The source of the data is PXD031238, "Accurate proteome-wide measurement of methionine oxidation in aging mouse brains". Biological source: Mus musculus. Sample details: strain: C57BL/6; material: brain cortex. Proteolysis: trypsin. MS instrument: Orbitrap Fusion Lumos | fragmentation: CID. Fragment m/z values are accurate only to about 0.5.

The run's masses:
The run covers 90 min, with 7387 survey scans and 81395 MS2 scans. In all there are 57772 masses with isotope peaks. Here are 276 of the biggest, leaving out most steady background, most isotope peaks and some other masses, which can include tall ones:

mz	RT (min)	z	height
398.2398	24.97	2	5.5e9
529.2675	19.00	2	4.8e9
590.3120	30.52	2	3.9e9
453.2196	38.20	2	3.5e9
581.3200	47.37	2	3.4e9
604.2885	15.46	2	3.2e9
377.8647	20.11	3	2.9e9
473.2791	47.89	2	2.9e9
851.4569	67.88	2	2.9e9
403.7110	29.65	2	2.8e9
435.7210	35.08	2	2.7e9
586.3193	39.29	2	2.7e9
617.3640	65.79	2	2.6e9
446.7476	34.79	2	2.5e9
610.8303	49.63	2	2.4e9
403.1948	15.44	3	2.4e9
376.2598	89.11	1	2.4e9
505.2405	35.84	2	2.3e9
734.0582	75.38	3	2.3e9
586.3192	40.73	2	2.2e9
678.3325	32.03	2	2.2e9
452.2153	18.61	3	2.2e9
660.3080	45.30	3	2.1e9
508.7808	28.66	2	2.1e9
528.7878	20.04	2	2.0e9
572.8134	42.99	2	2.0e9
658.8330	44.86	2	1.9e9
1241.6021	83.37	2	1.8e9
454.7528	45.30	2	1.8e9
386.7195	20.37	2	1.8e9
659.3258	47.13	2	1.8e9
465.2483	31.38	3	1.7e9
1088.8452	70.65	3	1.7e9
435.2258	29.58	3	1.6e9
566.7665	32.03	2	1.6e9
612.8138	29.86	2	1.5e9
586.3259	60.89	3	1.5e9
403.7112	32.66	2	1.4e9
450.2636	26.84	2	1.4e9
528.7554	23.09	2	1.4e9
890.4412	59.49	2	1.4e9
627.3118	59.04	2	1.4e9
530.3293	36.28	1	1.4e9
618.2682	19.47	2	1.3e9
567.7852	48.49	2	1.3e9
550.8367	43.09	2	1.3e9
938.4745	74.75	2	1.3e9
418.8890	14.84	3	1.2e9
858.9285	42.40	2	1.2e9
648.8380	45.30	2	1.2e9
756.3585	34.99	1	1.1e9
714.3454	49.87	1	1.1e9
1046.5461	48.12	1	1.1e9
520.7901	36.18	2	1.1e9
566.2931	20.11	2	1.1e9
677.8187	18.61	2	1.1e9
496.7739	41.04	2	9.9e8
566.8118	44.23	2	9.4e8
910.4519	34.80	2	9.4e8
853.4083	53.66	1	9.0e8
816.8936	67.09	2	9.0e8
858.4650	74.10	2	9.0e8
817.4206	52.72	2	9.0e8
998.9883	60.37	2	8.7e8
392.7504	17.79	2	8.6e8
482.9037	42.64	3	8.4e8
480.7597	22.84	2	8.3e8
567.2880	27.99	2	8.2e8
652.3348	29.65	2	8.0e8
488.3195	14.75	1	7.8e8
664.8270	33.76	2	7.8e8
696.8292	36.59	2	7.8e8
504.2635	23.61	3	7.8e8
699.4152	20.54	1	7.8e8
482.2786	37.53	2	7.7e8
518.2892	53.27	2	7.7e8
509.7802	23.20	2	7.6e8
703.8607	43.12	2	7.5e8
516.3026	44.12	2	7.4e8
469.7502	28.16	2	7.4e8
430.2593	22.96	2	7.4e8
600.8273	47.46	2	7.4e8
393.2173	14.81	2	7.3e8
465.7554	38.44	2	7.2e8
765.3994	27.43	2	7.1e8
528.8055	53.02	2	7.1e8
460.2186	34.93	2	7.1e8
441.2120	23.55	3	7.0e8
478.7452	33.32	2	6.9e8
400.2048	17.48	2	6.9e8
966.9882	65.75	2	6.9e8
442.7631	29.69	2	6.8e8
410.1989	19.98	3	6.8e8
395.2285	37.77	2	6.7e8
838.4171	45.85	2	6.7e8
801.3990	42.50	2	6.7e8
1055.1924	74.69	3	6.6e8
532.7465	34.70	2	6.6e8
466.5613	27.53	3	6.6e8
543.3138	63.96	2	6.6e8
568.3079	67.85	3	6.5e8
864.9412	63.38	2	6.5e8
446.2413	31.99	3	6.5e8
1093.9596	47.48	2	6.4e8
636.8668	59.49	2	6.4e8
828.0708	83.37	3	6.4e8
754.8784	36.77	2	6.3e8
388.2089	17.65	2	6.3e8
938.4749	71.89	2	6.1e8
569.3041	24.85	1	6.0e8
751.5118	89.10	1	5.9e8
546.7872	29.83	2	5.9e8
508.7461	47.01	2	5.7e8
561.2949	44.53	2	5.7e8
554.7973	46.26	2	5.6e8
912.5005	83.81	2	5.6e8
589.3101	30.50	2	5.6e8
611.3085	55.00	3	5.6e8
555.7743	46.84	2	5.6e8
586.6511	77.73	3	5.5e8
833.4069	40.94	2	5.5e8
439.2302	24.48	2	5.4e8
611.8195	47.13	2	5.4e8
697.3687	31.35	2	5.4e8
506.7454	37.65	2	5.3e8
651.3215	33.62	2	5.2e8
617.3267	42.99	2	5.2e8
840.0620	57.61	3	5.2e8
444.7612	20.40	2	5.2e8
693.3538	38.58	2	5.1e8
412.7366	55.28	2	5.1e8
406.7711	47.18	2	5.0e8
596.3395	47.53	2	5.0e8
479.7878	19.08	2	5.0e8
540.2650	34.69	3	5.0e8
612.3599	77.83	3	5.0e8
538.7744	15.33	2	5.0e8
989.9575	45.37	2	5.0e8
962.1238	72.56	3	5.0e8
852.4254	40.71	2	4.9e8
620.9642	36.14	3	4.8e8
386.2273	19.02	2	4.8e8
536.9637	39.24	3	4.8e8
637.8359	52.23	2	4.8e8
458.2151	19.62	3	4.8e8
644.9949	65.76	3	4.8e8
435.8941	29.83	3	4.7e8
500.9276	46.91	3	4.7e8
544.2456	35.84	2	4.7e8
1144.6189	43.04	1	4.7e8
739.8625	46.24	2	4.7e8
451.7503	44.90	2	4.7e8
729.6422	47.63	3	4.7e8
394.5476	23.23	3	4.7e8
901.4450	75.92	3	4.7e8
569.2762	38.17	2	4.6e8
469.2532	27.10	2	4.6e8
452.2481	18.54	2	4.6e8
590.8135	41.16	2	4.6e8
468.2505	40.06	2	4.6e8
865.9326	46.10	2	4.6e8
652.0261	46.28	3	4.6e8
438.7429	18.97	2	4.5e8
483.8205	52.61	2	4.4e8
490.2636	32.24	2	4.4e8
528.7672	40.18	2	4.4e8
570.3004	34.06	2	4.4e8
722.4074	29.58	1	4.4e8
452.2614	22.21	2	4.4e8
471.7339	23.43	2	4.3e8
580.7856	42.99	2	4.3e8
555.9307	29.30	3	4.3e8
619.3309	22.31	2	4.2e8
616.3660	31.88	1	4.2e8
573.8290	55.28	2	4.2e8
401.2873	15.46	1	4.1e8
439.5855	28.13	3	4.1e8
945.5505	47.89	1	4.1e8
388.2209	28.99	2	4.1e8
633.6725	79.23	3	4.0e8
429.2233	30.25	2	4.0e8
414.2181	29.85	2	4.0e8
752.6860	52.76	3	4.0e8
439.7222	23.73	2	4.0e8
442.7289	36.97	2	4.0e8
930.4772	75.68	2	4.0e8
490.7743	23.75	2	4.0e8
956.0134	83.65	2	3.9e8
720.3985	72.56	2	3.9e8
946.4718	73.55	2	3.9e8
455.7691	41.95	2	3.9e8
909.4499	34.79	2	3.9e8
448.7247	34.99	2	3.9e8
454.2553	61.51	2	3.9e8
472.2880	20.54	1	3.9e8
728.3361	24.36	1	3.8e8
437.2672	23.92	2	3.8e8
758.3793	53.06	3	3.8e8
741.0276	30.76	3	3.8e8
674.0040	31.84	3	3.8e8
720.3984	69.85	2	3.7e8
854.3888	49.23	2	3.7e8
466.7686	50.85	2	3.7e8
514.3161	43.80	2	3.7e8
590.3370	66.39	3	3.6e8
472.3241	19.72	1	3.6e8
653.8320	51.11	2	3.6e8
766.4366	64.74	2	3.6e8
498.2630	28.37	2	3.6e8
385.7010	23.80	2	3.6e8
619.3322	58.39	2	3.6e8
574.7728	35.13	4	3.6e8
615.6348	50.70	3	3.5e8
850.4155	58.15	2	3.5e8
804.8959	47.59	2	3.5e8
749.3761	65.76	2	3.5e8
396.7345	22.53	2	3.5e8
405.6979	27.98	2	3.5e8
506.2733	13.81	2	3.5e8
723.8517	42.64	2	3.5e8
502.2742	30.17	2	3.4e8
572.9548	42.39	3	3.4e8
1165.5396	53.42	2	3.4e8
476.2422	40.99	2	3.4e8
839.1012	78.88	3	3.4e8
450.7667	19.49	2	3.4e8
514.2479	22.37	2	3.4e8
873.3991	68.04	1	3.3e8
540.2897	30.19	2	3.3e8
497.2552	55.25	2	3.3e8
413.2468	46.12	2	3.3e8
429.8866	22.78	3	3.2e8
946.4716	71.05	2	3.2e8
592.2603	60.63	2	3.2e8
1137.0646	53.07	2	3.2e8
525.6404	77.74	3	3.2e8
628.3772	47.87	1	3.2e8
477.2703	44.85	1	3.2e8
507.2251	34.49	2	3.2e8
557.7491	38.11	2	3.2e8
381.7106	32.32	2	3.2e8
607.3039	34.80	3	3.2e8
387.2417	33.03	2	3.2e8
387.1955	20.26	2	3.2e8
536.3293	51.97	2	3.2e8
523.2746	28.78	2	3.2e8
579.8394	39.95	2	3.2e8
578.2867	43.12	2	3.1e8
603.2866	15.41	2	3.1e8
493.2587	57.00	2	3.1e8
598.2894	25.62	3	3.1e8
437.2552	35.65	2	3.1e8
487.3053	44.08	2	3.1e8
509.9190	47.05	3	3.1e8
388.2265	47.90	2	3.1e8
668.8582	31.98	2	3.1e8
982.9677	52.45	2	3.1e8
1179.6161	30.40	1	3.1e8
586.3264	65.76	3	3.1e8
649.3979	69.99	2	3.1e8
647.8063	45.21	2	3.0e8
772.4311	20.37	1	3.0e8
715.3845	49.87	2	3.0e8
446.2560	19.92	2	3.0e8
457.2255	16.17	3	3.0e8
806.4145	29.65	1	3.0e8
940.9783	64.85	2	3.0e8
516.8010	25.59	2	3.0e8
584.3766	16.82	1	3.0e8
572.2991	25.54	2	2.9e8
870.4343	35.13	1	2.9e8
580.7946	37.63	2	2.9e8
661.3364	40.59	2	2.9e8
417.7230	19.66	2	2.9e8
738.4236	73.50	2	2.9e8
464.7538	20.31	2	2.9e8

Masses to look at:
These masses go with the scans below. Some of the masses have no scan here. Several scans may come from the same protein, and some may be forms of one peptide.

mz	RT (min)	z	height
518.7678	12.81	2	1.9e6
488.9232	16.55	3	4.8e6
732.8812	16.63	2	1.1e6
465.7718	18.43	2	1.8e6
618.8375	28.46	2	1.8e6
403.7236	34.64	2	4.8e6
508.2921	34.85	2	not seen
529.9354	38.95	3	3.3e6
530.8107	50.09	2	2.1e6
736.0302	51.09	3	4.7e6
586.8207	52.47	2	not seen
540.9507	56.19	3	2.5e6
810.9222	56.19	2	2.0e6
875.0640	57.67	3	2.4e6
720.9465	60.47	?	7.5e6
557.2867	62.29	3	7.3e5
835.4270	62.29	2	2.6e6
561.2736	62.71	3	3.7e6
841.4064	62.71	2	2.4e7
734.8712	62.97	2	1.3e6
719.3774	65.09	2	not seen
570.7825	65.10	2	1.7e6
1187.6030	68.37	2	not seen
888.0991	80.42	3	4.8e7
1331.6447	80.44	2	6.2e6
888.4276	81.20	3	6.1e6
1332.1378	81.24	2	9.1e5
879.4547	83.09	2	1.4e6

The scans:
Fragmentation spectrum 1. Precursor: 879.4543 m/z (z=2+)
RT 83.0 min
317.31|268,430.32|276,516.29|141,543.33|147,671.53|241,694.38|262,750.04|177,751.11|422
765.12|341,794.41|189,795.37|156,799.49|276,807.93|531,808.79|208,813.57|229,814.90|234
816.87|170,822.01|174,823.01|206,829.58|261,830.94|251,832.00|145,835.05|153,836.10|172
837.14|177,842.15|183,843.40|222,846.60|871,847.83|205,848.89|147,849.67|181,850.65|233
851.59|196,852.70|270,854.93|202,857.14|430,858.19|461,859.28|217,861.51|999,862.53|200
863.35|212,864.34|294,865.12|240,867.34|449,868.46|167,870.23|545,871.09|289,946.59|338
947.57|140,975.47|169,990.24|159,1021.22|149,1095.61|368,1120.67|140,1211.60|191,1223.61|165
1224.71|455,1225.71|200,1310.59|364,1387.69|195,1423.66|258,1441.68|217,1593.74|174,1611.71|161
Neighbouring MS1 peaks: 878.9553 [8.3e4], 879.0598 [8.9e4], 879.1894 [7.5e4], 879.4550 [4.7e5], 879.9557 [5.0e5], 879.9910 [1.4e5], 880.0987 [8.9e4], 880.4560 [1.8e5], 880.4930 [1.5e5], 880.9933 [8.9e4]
Sequence: EQLYEM[Oxidation]FQQILGIK via the M+2 peak
Match probability: 0.75
What each peak is:
- 317.31: y3
- 430.32: y4
- 516.29: b4-H2O
- 543.33: y5
- 671.53: y6
- 750.04: y12²⁺
- 799.49: y7
- 946.59: y8
- 947.57: y8 isotope

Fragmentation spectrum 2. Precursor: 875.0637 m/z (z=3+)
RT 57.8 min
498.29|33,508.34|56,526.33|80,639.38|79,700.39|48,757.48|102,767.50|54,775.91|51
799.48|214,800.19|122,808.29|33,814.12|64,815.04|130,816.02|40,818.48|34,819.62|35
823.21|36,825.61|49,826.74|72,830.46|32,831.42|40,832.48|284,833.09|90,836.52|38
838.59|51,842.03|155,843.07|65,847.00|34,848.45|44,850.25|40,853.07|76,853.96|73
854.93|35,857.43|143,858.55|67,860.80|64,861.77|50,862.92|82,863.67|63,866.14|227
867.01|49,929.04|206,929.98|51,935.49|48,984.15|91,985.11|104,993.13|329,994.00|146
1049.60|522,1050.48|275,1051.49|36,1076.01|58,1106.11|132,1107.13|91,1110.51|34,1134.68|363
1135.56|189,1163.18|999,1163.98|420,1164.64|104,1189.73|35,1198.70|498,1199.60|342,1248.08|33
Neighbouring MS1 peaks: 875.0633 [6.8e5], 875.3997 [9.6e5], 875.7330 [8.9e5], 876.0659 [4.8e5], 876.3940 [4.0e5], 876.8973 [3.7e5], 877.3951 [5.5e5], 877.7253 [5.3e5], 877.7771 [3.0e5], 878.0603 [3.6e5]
Sequence: GAVAGGLIQDLDNCSVM[Oxidation]AVDCEDRR
Match probability: 0.90
What each peak is:
- 508.34: b7-H2O
- 526.33: b7
- 639.38: b8
- 757.48: y13²⁺ or b16²⁺
- 767.50: b9
- 799.48: y22³⁺
- 815.04: y14²⁺
- 832.48: y23³⁺
- 857.43: b18-H2O²⁺
- 929.04: y16²⁺
- 984.15: y17-H2O²⁺
- 993.13: y17²⁺
- 1049.60: y18²⁺
- 1106.11: y19²⁺
- 1134.68: y20²⁺
- 1163.18: y21²⁺
- 1198.70: y22²⁺
- 1248.08: y23²⁺

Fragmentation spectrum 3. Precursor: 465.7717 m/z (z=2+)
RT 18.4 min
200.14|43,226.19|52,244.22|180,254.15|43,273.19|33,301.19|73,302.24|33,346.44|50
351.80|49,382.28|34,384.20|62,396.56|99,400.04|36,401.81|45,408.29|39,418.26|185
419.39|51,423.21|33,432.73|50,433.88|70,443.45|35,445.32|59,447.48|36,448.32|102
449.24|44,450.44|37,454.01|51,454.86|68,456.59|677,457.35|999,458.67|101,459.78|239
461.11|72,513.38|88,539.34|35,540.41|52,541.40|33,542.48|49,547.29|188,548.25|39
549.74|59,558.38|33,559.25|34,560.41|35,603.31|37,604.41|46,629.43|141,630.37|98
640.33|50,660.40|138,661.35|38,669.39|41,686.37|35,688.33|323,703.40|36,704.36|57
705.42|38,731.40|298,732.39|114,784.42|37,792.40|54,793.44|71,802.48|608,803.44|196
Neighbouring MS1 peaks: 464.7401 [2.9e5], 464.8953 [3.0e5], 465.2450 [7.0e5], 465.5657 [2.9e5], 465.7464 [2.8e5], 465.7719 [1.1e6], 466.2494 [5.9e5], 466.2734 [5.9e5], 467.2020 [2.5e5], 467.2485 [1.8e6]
Sequence: KAALEGVSR
Match probability: 0.99
What each peak is:
- 200.14: b2
- 244.22: y2-H2O
- 254.15: b3-NH3
- 384.20: b4
- 418.26: y4
- 419.39: y4 isotope
- 456.59: prec-H2O²⁺
- 513.38: b5
- 547.29: y5
- 548.25: y5 isotope
- 660.40: y6
- 661.35: y6 isotope
- 669.39: b7
- 731.40: y7
- 732.39: y7 isotope
- 784.42: y8-H2O
- 802.48: y8
- 803.44: y8 isotope

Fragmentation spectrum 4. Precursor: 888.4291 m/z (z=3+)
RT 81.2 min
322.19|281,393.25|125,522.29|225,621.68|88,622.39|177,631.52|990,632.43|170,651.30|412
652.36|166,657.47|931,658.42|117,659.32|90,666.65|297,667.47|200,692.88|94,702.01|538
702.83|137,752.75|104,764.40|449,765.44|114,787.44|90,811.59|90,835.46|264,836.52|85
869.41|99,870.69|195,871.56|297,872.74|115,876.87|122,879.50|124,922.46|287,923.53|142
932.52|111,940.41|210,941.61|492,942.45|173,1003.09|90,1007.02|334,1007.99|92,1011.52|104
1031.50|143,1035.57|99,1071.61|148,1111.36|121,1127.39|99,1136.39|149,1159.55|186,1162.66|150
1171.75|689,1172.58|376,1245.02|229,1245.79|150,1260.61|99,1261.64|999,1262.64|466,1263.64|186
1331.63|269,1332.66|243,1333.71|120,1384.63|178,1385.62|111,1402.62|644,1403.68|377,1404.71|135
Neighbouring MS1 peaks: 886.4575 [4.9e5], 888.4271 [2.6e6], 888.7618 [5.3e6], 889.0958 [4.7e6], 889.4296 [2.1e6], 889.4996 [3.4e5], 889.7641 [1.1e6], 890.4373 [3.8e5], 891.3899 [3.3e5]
Sequence: LSLESEGAN[Deamidated]EGATAAPELSALEEAFR
Match probability: 0.95
What each peak is:
- 322.19: y2
- 393.25: y3
- 522.29: y4
- 651.30: y5
- 652.36: y5 isotope
- 657.47: b14-H2O²⁺
- 692.88: b15-H2O²⁺
- 702.01: b15²⁺
- 752.75: y14²⁺
- 764.40: y6
- 765.44: y6 isotope
- 787.44: b8
- 835.46: y7
- 836.52: y7 isotope
- 871.56: b18²⁺
- 922.46: y8
- 923.53: y8 isotope
- 941.61: b20-H2O²⁺
- 1003.09: y20²⁺
- 1007.02: b21²⁺
- 1031.50: b10
- 1035.57: y9
- 1071.61: b22²⁺
- 1111.36: y22²⁺
- 1159.55: b12
- 1162.66: b24-H2O²⁺
- 1171.75: b24²⁺
- 1245.02: b25²⁺
- 1260.61: b13
- 1261.64: y11
- 1262.64: y11 isotope
- 1331.63: b14
- 1332.66: y12
- 1333.71: y12 isotope
- 1384.63: b15-H2O
- 1385.62: b15-H2O isotope
- 1402.62: b15

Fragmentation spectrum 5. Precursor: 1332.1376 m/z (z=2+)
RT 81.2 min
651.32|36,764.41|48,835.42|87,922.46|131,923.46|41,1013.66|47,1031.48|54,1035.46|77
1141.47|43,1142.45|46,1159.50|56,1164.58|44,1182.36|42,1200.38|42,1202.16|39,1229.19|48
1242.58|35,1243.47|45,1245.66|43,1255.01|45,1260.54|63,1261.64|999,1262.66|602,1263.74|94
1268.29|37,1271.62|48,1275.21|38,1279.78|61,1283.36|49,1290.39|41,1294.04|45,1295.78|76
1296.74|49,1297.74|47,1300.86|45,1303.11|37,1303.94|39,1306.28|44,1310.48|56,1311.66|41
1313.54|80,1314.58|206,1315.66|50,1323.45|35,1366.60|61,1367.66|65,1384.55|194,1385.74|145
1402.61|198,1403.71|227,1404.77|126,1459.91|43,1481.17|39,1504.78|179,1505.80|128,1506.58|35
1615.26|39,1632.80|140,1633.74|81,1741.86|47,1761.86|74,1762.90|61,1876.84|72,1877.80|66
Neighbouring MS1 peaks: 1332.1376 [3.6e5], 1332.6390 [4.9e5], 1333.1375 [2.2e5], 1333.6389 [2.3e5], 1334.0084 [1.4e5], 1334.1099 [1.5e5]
Same neutral mass as scan 4, at another charge and at about the same time. Recurring here: scan 4's b13, b15, y5, y6, y7, y8, y9 and y11.
Sequence: LSLESEGAN[Deamidated]EGATAAPELSALEEAFR
Match probability: 0.90
What each peak is:
- 651.32: y5
- 764.41: y6
- 835.42: y7
- 922.46: y8
- 923.46: y8 isotope
- 1031.48: b10
- 1035.46: y9
- 1141.47: b12-H2O
- 1142.45: b12-NH3
- 1159.50: b12
- 1164.58: y10
- 1242.58: b13-H2O
- 1260.54: b13
- 1261.64: y11
- 1262.66: y11 isotope
- 1313.54: b14-H2O
- 1314.58: b14-NH3
- 1384.55: b15-H2O
- 1402.61: b15
- 1403.71: y13
- 1404.77: y13 isotope
- 1504.78: y14
- 1505.80: y14 isotope
- 1632.80: y16
- 1633.74: y16 isotope
- 1741.86: b18
- 1761.86: y17
- 1762.90: y17 isotope
- 1876.84: y18
- 1877.80: y18 isotope

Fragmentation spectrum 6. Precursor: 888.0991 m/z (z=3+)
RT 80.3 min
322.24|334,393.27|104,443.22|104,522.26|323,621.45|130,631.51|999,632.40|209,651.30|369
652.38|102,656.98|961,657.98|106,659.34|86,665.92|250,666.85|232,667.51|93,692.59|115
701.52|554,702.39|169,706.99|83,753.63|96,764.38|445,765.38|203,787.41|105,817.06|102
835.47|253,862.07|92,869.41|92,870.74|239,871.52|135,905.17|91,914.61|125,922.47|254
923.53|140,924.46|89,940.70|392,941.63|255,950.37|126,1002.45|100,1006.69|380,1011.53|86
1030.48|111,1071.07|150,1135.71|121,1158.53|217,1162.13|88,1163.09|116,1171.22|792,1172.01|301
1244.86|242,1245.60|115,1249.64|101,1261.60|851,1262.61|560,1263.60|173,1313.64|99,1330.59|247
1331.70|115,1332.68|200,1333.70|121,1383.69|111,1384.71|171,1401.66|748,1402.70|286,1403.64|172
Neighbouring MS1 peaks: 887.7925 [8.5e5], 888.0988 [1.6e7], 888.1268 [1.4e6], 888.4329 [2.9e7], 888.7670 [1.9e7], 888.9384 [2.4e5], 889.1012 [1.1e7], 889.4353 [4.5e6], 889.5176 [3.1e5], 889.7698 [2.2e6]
Compared with scan 5, this peptide measures about 0.99 Da lighter. The peaks in common include scan 5's y5, y6, y7, y8 and y11.
Sequence: LSLESEGANEGATAAPELSALEEAFR
Match probability: 0.99
What each peak is:
- 322.24: y2
- 393.27: y3
- 443.22: b4
- 522.26: y4
- 621.45: b13-H2O²⁺
- 631.51: y11²⁺
- 651.30: y5
- 652.38: y5 isotope
- 656.98: b14-H2O²⁺
- 659.34: b6
- 665.92: b14²⁺
- 701.52: b15²⁺
- 764.38: y6
- 765.38: y6 isotope
- 787.41: b8
- 817.06: y16²⁺
- 835.47: y7
- 862.07: b18-H2O²⁺
- 914.61: b19²⁺
- 922.47: y8
- 923.53: y8 isotope
- 1002.45: y20²⁺ or a10
- 1006.69: b21²⁺
- 1030.48: b10
- 1071.07: b22²⁺
- 1135.71: b23²⁺
- 1158.53: b12
- 1162.13: b24-H2O²⁺
- 1171.22: b24²⁺
- 1244.86: b25²⁺
- 1261.60: y11
- 1262.61: y11 isotope
- 1330.59: b14
- 1331.70: b14 isotope
- 1332.68: y12
- 1333.70: y12 isotope
- 1401.66: b15
- 1402.70: b15 isotope

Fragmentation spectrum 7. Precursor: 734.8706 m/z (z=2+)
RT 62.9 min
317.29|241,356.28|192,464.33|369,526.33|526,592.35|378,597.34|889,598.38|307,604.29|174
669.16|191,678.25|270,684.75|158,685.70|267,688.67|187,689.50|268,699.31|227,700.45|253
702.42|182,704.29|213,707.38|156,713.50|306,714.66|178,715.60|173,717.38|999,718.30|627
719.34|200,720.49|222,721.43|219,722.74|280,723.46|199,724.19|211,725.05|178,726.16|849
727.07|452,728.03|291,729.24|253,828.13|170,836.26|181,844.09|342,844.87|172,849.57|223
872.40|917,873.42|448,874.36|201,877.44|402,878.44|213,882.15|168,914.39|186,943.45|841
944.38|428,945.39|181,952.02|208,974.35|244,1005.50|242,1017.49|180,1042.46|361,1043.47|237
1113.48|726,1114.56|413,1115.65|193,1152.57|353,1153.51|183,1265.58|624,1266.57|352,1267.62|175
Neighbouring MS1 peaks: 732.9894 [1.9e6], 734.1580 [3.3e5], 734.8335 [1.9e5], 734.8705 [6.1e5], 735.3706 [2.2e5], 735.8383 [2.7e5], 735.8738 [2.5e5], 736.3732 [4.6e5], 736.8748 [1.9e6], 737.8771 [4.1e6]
Sequence: ELLAVAC[Trioxidation]EQFLGK
Match probability: 0.90
What each peak is:
- 317.29: y3
- 356.28: b3
- 464.33: y4
- 526.33: b5
- 592.35: y5
- 597.34: b6
- 598.38: b6 isotope
- 721.43: y6
- 726.16: prec-H2O²⁺
- 872.40: y7
- 873.42: y7 isotope
- 877.44: b8
- 878.44: b8 isotope
- 943.45: y8
- 944.38: y8 isotope
- 1005.50: b9
- 1042.46: y9
- 1043.47: y9 isotope
- 1113.48: y10
- 1114.56: y10 isotope
- 1152.57: b10
- 1153.51: b10 isotope
- 1265.58: b11
- 1266.57: b11 isotope

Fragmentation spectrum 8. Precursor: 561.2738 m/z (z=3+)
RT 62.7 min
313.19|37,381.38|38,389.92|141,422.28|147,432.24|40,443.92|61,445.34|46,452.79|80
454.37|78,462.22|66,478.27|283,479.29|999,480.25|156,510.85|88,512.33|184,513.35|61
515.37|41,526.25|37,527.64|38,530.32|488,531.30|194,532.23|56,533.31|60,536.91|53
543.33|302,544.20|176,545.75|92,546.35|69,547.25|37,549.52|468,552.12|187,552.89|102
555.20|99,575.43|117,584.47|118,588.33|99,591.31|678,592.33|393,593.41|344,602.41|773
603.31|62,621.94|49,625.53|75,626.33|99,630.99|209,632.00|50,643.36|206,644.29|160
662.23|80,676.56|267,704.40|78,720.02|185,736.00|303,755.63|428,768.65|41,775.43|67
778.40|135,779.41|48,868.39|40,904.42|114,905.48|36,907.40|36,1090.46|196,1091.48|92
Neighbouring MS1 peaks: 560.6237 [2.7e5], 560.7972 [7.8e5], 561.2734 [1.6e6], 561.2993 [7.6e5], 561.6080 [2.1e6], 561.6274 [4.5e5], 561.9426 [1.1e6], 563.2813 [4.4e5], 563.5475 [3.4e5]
Sequence: GDASTTEIEWLGFQK
Match probability: 0.99
What each peak is:
- 313.19: b4-H2O
- 389.92: y6²⁺
- 422.28: y3
- 432.24: b5
- 452.79: b9²⁺
- 454.37: y7²⁺
- 462.22: y4-NH3
- 479.29: y4
- 480.25: y4 isotope
- 510.85: y8²⁺
- 533.31: b6
- 545.75: b10²⁺
- 575.43: y9²⁺
- 592.33: y5
- 602.41: b11²⁺
- 630.99: b12²⁺
- 662.23: b7
- 676.56: y11²⁺
- 704.40: b13²⁺
- 720.02: y12²⁺
- 755.63: y13²⁺
- 775.43: b8
- 778.40: y6
- 779.41: y6 isotope
- 904.42: b9
- 905.48: b9 isotope
- 907.40: y7
- 1090.46: b10
- 1091.48: b10 isotope

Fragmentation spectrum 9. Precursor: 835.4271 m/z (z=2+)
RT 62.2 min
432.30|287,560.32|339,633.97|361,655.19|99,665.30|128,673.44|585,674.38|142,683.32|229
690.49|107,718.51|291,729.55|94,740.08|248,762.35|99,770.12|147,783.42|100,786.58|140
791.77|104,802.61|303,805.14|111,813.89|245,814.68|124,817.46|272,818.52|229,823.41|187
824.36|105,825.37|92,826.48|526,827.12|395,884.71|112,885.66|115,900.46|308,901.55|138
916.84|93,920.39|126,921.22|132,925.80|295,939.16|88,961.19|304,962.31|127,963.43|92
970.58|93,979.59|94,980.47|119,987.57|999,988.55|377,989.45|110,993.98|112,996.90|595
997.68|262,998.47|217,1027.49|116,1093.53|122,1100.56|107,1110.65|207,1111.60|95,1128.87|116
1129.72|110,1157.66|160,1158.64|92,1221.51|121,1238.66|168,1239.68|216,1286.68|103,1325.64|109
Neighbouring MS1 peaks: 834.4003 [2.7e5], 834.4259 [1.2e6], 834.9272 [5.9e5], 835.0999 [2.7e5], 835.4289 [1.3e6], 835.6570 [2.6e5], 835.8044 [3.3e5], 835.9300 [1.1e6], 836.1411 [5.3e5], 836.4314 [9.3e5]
Sequence: FSM[Oxidation]EGISNILQSGIR via the M+2 peak
Match probability: 0.99
What each peak is:
- 432.30: y4
- 560.32: y5
- 673.44: y6
- 674.38: y6 isotope
- 786.58: y7
- 900.46: y8
- 901.55: y8 isotope
- 970.58: y9-NH3
- 987.57: y9
- 988.55: y9 isotope
- 1100.56: y10
- 1157.66: y11
- 1158.64: y11 isotope
- 1286.68: y12

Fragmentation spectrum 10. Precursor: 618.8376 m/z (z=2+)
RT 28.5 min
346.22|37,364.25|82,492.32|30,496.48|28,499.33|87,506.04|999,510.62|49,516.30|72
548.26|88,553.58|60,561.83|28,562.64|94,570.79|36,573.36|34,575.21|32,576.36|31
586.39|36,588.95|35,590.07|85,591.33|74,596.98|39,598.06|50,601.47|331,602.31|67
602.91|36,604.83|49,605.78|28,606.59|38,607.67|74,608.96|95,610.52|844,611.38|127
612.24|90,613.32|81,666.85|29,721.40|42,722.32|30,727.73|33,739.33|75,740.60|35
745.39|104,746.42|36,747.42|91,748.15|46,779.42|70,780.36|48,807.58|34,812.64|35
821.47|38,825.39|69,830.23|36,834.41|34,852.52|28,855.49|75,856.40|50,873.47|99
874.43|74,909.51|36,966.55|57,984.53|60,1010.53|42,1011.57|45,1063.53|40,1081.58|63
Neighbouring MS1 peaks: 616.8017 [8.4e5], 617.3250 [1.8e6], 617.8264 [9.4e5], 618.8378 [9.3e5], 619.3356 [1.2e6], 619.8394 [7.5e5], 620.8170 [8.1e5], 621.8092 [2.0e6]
Sequence: LIHQNDIIDR
Match probability: 0.99
What each peak is:
- 346.22: b3-H2O
- 364.25: b3
- 492.32: b4
- 499.33: y4-NH3
- 506.04: y8²⁺
- 516.30: y4
- 562.64: y9²⁺
- 721.40: b6
- 745.39: y6
- 746.42: y6 isotope
- 834.41: b7
- 855.49: y7-H2O
- 873.47: y7
- 1010.53: y8

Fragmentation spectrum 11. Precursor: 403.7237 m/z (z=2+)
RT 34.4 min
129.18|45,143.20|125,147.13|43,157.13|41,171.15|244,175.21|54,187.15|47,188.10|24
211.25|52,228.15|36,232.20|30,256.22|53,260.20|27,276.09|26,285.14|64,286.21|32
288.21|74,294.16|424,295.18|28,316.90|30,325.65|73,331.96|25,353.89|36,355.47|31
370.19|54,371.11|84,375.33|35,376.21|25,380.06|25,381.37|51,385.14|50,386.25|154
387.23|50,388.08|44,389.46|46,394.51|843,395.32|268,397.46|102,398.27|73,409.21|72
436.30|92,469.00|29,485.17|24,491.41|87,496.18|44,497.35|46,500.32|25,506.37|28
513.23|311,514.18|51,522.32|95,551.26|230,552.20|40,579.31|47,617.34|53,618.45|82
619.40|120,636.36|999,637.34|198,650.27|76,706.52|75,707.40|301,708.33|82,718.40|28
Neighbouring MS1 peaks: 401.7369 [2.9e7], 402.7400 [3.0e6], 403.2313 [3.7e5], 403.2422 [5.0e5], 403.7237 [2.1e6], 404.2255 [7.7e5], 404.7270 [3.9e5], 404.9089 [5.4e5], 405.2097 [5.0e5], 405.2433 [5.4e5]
Sequence: VANLDFK
Match probability: 0.99
What each peak is:
- 143.20: a2
- 147.13: y1
- 171.15: b2
- 285.14: b3
- 294.16: y2
- 394.51: prec-H2O²⁺
- 398.27: b4
- 409.21: y3
- 513.23: b5
- 514.18: b5 isotope
- 522.32: y4
- 619.40: y5-NH3
- 636.36: y5
- 637.34: y5 isotope
- 707.40: y6
- 708.33: y6 isotope

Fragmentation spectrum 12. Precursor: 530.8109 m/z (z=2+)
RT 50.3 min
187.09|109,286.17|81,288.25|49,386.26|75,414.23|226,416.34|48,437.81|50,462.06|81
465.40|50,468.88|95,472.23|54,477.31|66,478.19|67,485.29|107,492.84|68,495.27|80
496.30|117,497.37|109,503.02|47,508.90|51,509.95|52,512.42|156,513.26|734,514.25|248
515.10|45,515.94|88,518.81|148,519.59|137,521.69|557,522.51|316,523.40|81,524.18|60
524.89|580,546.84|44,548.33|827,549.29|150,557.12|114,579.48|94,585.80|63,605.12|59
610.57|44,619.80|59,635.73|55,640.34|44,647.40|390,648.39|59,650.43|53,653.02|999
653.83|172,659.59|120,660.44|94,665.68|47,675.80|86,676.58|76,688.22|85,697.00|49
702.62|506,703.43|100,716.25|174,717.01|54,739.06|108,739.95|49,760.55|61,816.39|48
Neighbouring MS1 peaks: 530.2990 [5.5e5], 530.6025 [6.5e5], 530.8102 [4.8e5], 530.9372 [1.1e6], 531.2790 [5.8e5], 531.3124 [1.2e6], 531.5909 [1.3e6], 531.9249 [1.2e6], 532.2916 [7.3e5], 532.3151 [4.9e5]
Sequence: VSNLVPYLR
Match probability: 0.99
What each peak is:
- 187.09: b2
- 288.25: y2
- 386.26: a4
- 414.23: b4
- 437.81: y7²⁺
- 485.29: a5
- 495.27: b5-H2O
- 496.30: b5-NH3
- 513.26: b5
- 514.25: b5 isotope
- 521.69: prec-H2O²⁺
- 548.33: y4
- 549.29: y4 isotope
- 647.40: y5
- 648.39: y5 isotope
- 760.55: y6

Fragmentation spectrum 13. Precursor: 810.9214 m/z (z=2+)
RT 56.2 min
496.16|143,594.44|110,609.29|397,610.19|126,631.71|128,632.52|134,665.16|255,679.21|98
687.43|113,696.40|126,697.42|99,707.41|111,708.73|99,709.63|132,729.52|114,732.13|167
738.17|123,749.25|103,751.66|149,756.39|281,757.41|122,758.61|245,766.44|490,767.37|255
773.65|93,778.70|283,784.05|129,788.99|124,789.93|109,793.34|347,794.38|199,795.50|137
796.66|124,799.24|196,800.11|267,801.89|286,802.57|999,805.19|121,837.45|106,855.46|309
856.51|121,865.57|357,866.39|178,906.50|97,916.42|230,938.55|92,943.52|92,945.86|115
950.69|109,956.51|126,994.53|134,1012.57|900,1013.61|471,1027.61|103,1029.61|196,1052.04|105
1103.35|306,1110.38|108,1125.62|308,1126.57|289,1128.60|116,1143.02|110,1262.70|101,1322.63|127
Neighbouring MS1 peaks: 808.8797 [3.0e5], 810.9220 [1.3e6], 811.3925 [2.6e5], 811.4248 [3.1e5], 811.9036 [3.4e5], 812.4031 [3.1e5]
Sequence: SAAEHLFVTATQFAK
Match probability: 0.99
What each peak is:
- 496.16: b5
- 594.44: y5
- 609.29: b6
- 610.19: b6 isotope
- 696.40: y12²⁺
- 732.13: y13²⁺
- 756.39: b7
- 757.41: b7 isotope
- 766.44: y7
- 767.37: y7 isotope
- 801.89: prec-H2O²⁺
- 837.45: b8-H2O
- 855.46: b8
- 856.51: b8 isotope
- 865.57: y8
- 866.39: y8 isotope
- 938.55: b9-H2O
- 956.51: b9
- 994.53: y9-H2O
- 1012.57: y9
- 1013.61: y9 isotope
- 1027.61: b10
- 1125.62: y10
- 1128.60: b11
- 1262.70: y11

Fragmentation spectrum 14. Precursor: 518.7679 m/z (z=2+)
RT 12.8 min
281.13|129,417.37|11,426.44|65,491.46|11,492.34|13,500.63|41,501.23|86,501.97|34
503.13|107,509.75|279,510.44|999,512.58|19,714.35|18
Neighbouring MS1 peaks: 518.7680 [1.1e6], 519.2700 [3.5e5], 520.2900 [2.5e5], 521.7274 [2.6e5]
Sequence: QGHSTHTLR
Match probability: 0.90
What each peak is:
- 426.44: y7²⁺
- 509.75: prec-H2O²⁺

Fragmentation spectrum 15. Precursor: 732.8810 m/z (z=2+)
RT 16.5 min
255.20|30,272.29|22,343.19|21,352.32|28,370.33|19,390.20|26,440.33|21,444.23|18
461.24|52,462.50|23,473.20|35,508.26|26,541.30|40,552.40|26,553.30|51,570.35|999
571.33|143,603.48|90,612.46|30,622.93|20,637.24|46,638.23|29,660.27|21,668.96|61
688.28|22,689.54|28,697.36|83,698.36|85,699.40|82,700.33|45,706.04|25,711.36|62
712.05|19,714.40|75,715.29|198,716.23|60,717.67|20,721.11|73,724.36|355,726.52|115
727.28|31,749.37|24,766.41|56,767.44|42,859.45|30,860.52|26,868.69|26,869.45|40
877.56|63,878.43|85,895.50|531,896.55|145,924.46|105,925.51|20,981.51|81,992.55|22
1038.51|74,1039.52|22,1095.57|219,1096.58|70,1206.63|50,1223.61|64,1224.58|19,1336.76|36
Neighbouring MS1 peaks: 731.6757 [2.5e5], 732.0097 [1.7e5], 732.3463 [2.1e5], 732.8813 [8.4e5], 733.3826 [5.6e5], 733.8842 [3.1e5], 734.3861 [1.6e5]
Sequence: KLQGGGPQEPPNSR
Match probability: 0.99
What each peak is:
- 352.32: b3-H2O
- 370.33: b3
- 473.20: y4
- 541.30: b6
- 552.40: y5-H2O
- 553.30: y5-NH3
- 570.35: y5
- 571.33: y5 isotope
- 603.48: y12-H2O²⁺
- 612.46: y12²⁺
- 668.96: y13²⁺
- 699.40: y6
- 700.33: y6 isotope
- 749.37: b8-NH3
- 766.41: b8
- 877.56: b9-H2O
- 878.43: b9-NH3
- 895.50: b9
- 896.55: b9 isotope
- 924.46: y8
- 925.51: y8 isotope
- 981.51: y9
- 992.55: b10
- 1038.51: y10
- 1039.52: y10 isotope
- 1095.57: y11
- 1096.58: y11 isotope
- 1206.63: y12-NH3
- 1223.61: y12
- 1224.58: y12 isotope
- 1336.76: y13

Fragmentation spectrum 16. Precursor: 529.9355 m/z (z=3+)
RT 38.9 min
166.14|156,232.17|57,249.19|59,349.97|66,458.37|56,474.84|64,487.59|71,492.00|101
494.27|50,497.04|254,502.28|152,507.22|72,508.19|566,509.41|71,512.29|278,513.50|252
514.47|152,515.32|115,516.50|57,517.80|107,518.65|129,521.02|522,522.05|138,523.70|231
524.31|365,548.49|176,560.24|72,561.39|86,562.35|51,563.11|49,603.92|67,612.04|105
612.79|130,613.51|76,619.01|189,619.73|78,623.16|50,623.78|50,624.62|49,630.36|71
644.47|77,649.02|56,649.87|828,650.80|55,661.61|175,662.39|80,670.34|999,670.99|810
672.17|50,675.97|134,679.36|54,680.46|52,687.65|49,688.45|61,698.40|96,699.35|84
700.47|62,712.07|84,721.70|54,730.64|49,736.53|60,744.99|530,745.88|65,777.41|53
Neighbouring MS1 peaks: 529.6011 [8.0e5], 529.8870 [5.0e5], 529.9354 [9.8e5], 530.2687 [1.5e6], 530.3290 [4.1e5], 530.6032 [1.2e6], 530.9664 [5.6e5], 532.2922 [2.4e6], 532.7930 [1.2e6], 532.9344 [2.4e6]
Sequence: VM[Oxidation]DELNGLHTELAK via the M+2 peak
Match probability: 0.98
What each peak is:
- 166.14: y3²⁺
- 492.00: y9²⁺
- 548.49: y10²⁺
- 561.39: y5
- 612.79: y11²⁺
- 670.34: y12²⁺
- 675.97: b12-H2O²⁺
- 698.40: y6

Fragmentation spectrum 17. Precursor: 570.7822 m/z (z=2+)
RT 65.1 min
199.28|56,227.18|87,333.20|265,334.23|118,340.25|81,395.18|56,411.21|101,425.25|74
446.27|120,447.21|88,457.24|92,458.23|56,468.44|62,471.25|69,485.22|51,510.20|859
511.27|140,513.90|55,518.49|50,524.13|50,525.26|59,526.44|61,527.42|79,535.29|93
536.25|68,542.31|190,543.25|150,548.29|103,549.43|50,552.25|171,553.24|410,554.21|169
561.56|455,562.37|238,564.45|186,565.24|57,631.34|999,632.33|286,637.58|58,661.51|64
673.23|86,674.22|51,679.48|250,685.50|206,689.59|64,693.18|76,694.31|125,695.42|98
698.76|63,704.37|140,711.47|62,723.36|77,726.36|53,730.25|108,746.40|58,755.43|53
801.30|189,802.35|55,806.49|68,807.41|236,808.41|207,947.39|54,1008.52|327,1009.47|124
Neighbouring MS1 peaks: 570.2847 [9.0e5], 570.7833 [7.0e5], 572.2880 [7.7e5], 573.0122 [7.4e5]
Sequence: LLLAGYDDFN
Match probability: 0.99
What each peak is:
- 199.28: a2
- 227.18: b2
- 340.25: b3
- 395.18: y3
- 411.21: b4
- 468.44: b5
- 510.20: y4
- 511.27: y4 isotope
- 561.56: prec-H2O²⁺
- 631.34: b6
- 632.33: b6 isotope
- 673.23: y5
- 730.25: y6
- 746.40: b7
- 801.30: y7
- 802.35: y7 isotope
- 1008.52: b9

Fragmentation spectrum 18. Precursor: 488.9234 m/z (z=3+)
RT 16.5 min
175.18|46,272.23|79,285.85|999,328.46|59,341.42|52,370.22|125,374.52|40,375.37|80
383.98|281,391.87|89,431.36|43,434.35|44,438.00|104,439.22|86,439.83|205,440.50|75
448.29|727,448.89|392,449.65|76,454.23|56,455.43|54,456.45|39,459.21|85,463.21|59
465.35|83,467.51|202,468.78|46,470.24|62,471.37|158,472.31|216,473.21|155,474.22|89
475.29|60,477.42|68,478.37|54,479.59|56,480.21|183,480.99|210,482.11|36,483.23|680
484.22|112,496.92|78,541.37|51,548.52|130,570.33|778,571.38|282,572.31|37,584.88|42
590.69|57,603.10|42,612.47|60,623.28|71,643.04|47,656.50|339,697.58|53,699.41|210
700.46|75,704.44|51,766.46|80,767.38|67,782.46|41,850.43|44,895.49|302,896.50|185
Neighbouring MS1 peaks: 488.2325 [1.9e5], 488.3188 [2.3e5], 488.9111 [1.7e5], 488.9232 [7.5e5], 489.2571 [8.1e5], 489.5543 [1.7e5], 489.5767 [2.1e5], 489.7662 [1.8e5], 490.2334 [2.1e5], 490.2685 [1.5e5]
Same neutral mass as scan 15, in a different charge state and at about the same time. Shared peaks include scan 15's b3, b6, b8, b9, y4, y5, y6 and y12²⁺.
Sequence: KLQGGGPQEPPNSR
Match probability: 0.99
What each peak is:
- 175.18: y1
- 285.85: y5²⁺
- 370.22: b3
- 383.98: b8²⁺
- 448.29: b9²⁺
- 473.21: y4
- 483.23: prec-H2O³⁺
- 496.92: b10²⁺
- 541.37: b6
- 548.52: y11²⁺
- 570.33: y5
- 571.38: y5 isotope
- 612.47: y12²⁺
- 699.41: y6
- 700.46: y6 isotope
- 766.46: b8
- 895.49: b9
- 896.50: b9 isotope

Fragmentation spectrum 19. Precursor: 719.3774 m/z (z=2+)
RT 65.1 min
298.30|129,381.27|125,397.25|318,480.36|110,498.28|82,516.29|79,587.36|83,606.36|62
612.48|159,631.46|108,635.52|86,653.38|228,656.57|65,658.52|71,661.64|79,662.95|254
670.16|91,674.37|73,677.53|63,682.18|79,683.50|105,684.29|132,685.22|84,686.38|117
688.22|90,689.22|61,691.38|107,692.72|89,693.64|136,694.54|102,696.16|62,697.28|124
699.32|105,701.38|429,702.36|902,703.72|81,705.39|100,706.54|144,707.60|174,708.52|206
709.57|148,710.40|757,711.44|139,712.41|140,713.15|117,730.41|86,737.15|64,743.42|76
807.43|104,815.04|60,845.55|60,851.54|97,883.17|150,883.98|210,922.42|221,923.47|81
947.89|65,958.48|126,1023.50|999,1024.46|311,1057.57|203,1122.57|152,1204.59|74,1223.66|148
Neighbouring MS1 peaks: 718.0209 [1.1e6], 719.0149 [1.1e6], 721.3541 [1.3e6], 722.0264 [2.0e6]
Sequence: N[Deamidated]VTVTDVDIVFSK
Match probability: 0.99
What each peak is:
- 381.27: y3
- 397.25: b4-H2O
- 480.36: y4
- 498.28: b5-H2O
- 516.29: b5
- 612.48: y11²⁺
- 691.38: y6-NH3
- 702.36: a7
- 708.52: y6
- 710.40: prec-H2O²⁺
- 712.41: b7-H2O
- 730.41: b7
- 807.43: y7
- 845.55: b8
- 922.42: y8
- 923.47: y8 isotope
- 958.48: b9
- 1023.50: y9
- 1024.46: y9 isotope
- 1057.57: b10
- 1122.57: y10
- 1204.59: b11
- 1223.66: y11

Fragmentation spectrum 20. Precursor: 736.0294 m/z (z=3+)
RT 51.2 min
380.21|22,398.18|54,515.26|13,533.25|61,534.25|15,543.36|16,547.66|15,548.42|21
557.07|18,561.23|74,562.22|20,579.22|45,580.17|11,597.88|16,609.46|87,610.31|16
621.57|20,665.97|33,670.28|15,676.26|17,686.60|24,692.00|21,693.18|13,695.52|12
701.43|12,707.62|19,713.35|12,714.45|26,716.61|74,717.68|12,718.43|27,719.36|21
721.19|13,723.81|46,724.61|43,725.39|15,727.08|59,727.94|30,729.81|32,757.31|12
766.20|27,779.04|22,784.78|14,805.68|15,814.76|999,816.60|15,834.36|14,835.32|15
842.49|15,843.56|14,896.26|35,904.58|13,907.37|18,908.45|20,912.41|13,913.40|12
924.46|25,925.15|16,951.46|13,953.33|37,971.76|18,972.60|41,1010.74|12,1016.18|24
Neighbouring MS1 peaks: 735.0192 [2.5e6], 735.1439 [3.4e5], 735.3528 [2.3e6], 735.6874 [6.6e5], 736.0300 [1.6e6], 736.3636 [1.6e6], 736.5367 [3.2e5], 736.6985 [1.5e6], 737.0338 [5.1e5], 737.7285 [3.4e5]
Sequence: EGDGGYPVTIPGPHLPVSEER
Match probability: 0.99
What each peak is:
- 398.18: b5-H2O
- 579.22: b6
- 580.17: b6 isotope
- 609.46: y11²⁺
- 665.97: y12²⁺
- 766.20: y14²⁺
- 814.76: y15²⁺
- 896.26: y16²⁺
- 924.46: y17²⁺

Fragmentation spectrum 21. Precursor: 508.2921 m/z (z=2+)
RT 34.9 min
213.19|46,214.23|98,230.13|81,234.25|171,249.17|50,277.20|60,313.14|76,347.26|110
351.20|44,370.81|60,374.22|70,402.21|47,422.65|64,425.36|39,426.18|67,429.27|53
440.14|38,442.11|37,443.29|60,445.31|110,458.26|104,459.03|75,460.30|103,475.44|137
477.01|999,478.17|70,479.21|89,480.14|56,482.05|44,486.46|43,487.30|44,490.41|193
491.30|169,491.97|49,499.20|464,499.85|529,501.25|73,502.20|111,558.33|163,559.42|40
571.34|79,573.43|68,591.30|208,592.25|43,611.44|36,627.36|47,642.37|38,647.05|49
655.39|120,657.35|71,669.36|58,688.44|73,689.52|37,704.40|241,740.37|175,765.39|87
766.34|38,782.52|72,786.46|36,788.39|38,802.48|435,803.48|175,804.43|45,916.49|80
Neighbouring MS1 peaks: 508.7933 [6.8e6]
Sequence: VNNDLLISK
Match probability: 0.99
What each peak is:
- 214.23: b2
- 234.25: y2
- 347.26: y3
- 426.18: b4-NH3
- 460.30: y4
- 499.20: prec-H2O²⁺
- 573.43: y5
- 669.36: b6
- 688.44: y6
- 689.52: y6 isotope
- 765.39: b7-NH3
- 766.34: b7-NH3 isotope
- 782.52: b7
- 802.48: y7
- 803.48: y7 isotope
- 916.49: y8

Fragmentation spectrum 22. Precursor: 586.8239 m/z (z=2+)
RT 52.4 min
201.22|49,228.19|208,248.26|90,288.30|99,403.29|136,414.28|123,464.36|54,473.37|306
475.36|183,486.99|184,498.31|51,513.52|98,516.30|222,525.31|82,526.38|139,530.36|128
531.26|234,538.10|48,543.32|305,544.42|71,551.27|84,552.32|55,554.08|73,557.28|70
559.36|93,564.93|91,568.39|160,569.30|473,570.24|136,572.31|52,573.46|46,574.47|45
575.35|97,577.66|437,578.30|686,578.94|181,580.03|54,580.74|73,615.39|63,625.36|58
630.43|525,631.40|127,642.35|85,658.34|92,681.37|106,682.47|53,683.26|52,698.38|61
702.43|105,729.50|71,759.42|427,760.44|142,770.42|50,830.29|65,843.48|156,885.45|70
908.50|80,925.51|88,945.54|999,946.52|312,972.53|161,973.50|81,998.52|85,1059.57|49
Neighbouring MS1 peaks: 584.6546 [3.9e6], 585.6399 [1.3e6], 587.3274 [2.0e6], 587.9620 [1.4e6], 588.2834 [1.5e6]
Sequence: AEKFQAHLTK
Match probability: 0.65
What each peak is:
- 201.22: b2
- 248.26: y2
- 486.99: y8²⁺
- 498.31: y4
- 551.27: y9²⁺ or y5-H2O
- 569.30: y5
- 570.24: y5 isotope
- 578.30: prec-H2O²⁺
- 658.34: b6-NH3
- 908.50: b8-NH3
- 925.51: b8
- 972.53: y8
- 973.50: y8 isotope

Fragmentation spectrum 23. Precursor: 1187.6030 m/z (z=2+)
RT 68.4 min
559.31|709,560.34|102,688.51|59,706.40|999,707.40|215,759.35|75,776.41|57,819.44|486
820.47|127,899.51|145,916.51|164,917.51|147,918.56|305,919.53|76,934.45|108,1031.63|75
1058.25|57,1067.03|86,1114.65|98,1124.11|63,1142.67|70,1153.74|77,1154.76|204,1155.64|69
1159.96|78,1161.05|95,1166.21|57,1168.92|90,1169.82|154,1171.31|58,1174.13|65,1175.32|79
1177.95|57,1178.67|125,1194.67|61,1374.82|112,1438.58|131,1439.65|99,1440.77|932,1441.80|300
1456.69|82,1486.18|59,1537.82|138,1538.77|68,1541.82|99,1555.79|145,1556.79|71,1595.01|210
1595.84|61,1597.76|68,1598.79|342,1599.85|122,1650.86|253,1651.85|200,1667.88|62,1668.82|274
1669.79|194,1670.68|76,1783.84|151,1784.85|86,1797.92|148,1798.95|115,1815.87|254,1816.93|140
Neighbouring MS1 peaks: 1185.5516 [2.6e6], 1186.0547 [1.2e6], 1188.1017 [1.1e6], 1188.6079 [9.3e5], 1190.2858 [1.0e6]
Sequence: LQSYVNAGTPM[Oxidation]YLVIFPEGTR via the M+2 peak
Match probability: 0.90
What each peak is:
- 559.31: y5
- 560.34: y5 isotope
- 706.40: y6
- 707.40: y6 isotope
- 759.35: b7-NH3
- 776.41: b7
- 819.44: y7
- 820.47: y7 isotope
- 916.51: b9-H2O
- 918.56: y8
- 919.53: y8 isotope
- 934.45: b9
- 1178.67: b11
- 1194.67: y10
- 1650.86: y15-NH3
- 1651.85: y15-NH3 isotope
- 1667.88: y15

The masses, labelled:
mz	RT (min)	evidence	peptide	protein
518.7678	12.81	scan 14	QGHSTHTLR	Fbxl16
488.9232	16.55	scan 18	KLQGGGPQEPPNSR	Klc2
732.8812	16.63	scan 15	KLQGGGPQEPPNSR	Klc2
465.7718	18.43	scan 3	KAALEGVSR	Trim32
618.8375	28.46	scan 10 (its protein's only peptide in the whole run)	LIHQNDIIDR	Agtpbp1 (rests on one peptide)
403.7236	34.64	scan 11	VANLDFK	Myef2
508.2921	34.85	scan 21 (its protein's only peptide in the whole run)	VNNDLLISK	Mfsd6 (rests on one peptide)
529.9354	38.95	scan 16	VM[Oxidation]DELNGLHTELAK via the M+2 peak	Appl2
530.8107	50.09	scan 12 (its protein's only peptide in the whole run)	VSNLVPYLR	Abcg1 (rests on one peptide)
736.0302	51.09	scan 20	EGDGGYPVTIPGPHLPVSEER	Arhgef12
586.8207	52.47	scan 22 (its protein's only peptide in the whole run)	AEKFQAHLTK (uncertain)	Aar2, if the peptide is right (rests on one peptide)
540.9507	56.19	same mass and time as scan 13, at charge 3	SAAEHLFVTATQFAK	Arhgef12
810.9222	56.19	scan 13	SAAEHLFVTATQFAK	Arhgef12
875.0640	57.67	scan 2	GAVAGGLIQDLDNCSVM[Oxidation]AVDCEDRR	Appl2
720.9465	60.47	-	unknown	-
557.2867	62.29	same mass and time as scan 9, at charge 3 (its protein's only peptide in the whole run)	FSM[Oxidation]EGISNILQSGIR via the M+2 peak	Fez1 (rests on one peptide)
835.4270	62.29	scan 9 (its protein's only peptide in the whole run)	FSM[Oxidation]EGISNILQSGIR via the M+2 peak	Fez1 (rests on one peptide)
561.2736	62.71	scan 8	GDASTTEIEWLGFQK	Ermn
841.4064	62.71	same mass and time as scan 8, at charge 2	GDASTTEIEWLGFQK	Ermn
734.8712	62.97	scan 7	ELLAVAC[Trioxidation]EQFLGK	Flot2
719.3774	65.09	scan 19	N[Deamidated]VTVTDVDIVFSK	Tppp
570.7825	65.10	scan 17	LLLAGYDDFN	Gnb2 (or a close relative)
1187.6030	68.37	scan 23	LQSYVNAGTPM[Oxidation]YLVIFPEGTR via the M+2 peak	Agpat5
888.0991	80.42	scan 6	LSLESEGANEGATAAPELSALEEAFR	Tppp
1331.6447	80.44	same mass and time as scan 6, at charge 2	LSLESEGANEGATAAPELSALEEAFR	Tppp
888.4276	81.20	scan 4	LSLESEGAN[Deamidated]EGATAAPELSALEEAFR	Tppp
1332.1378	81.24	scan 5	LSLESEGAN[Deamidated]EGATAAPELSALEEAFR	Tppp
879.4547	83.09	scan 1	EQLYEM[Oxidation]FQQILGIK via the M+2 peak (uncertain)	Cadps2, if the peptide is right

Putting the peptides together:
- Scans 2 and 16: 2 peptides of DCC-interacting protein 13-beta (Appl2, Q8K3G9). These scans cover residues 92-105 and 315-339 of its 662 residues.
- Scans 4, 5, 6 and 19: 2 peptides of Tubulin polymerization-promoting protein (Tppp, Q7TQD2). These scans cover residues 30-55 and 89-101 of its 218 residues.
- Scans 13 and 20: 2 peptides of Rho guanine nucleotide exchange factor 12 (Arhgef12, Q8R4H2). These scans cover residues 1203-1217 and 1227-1247 of its 1543 residues.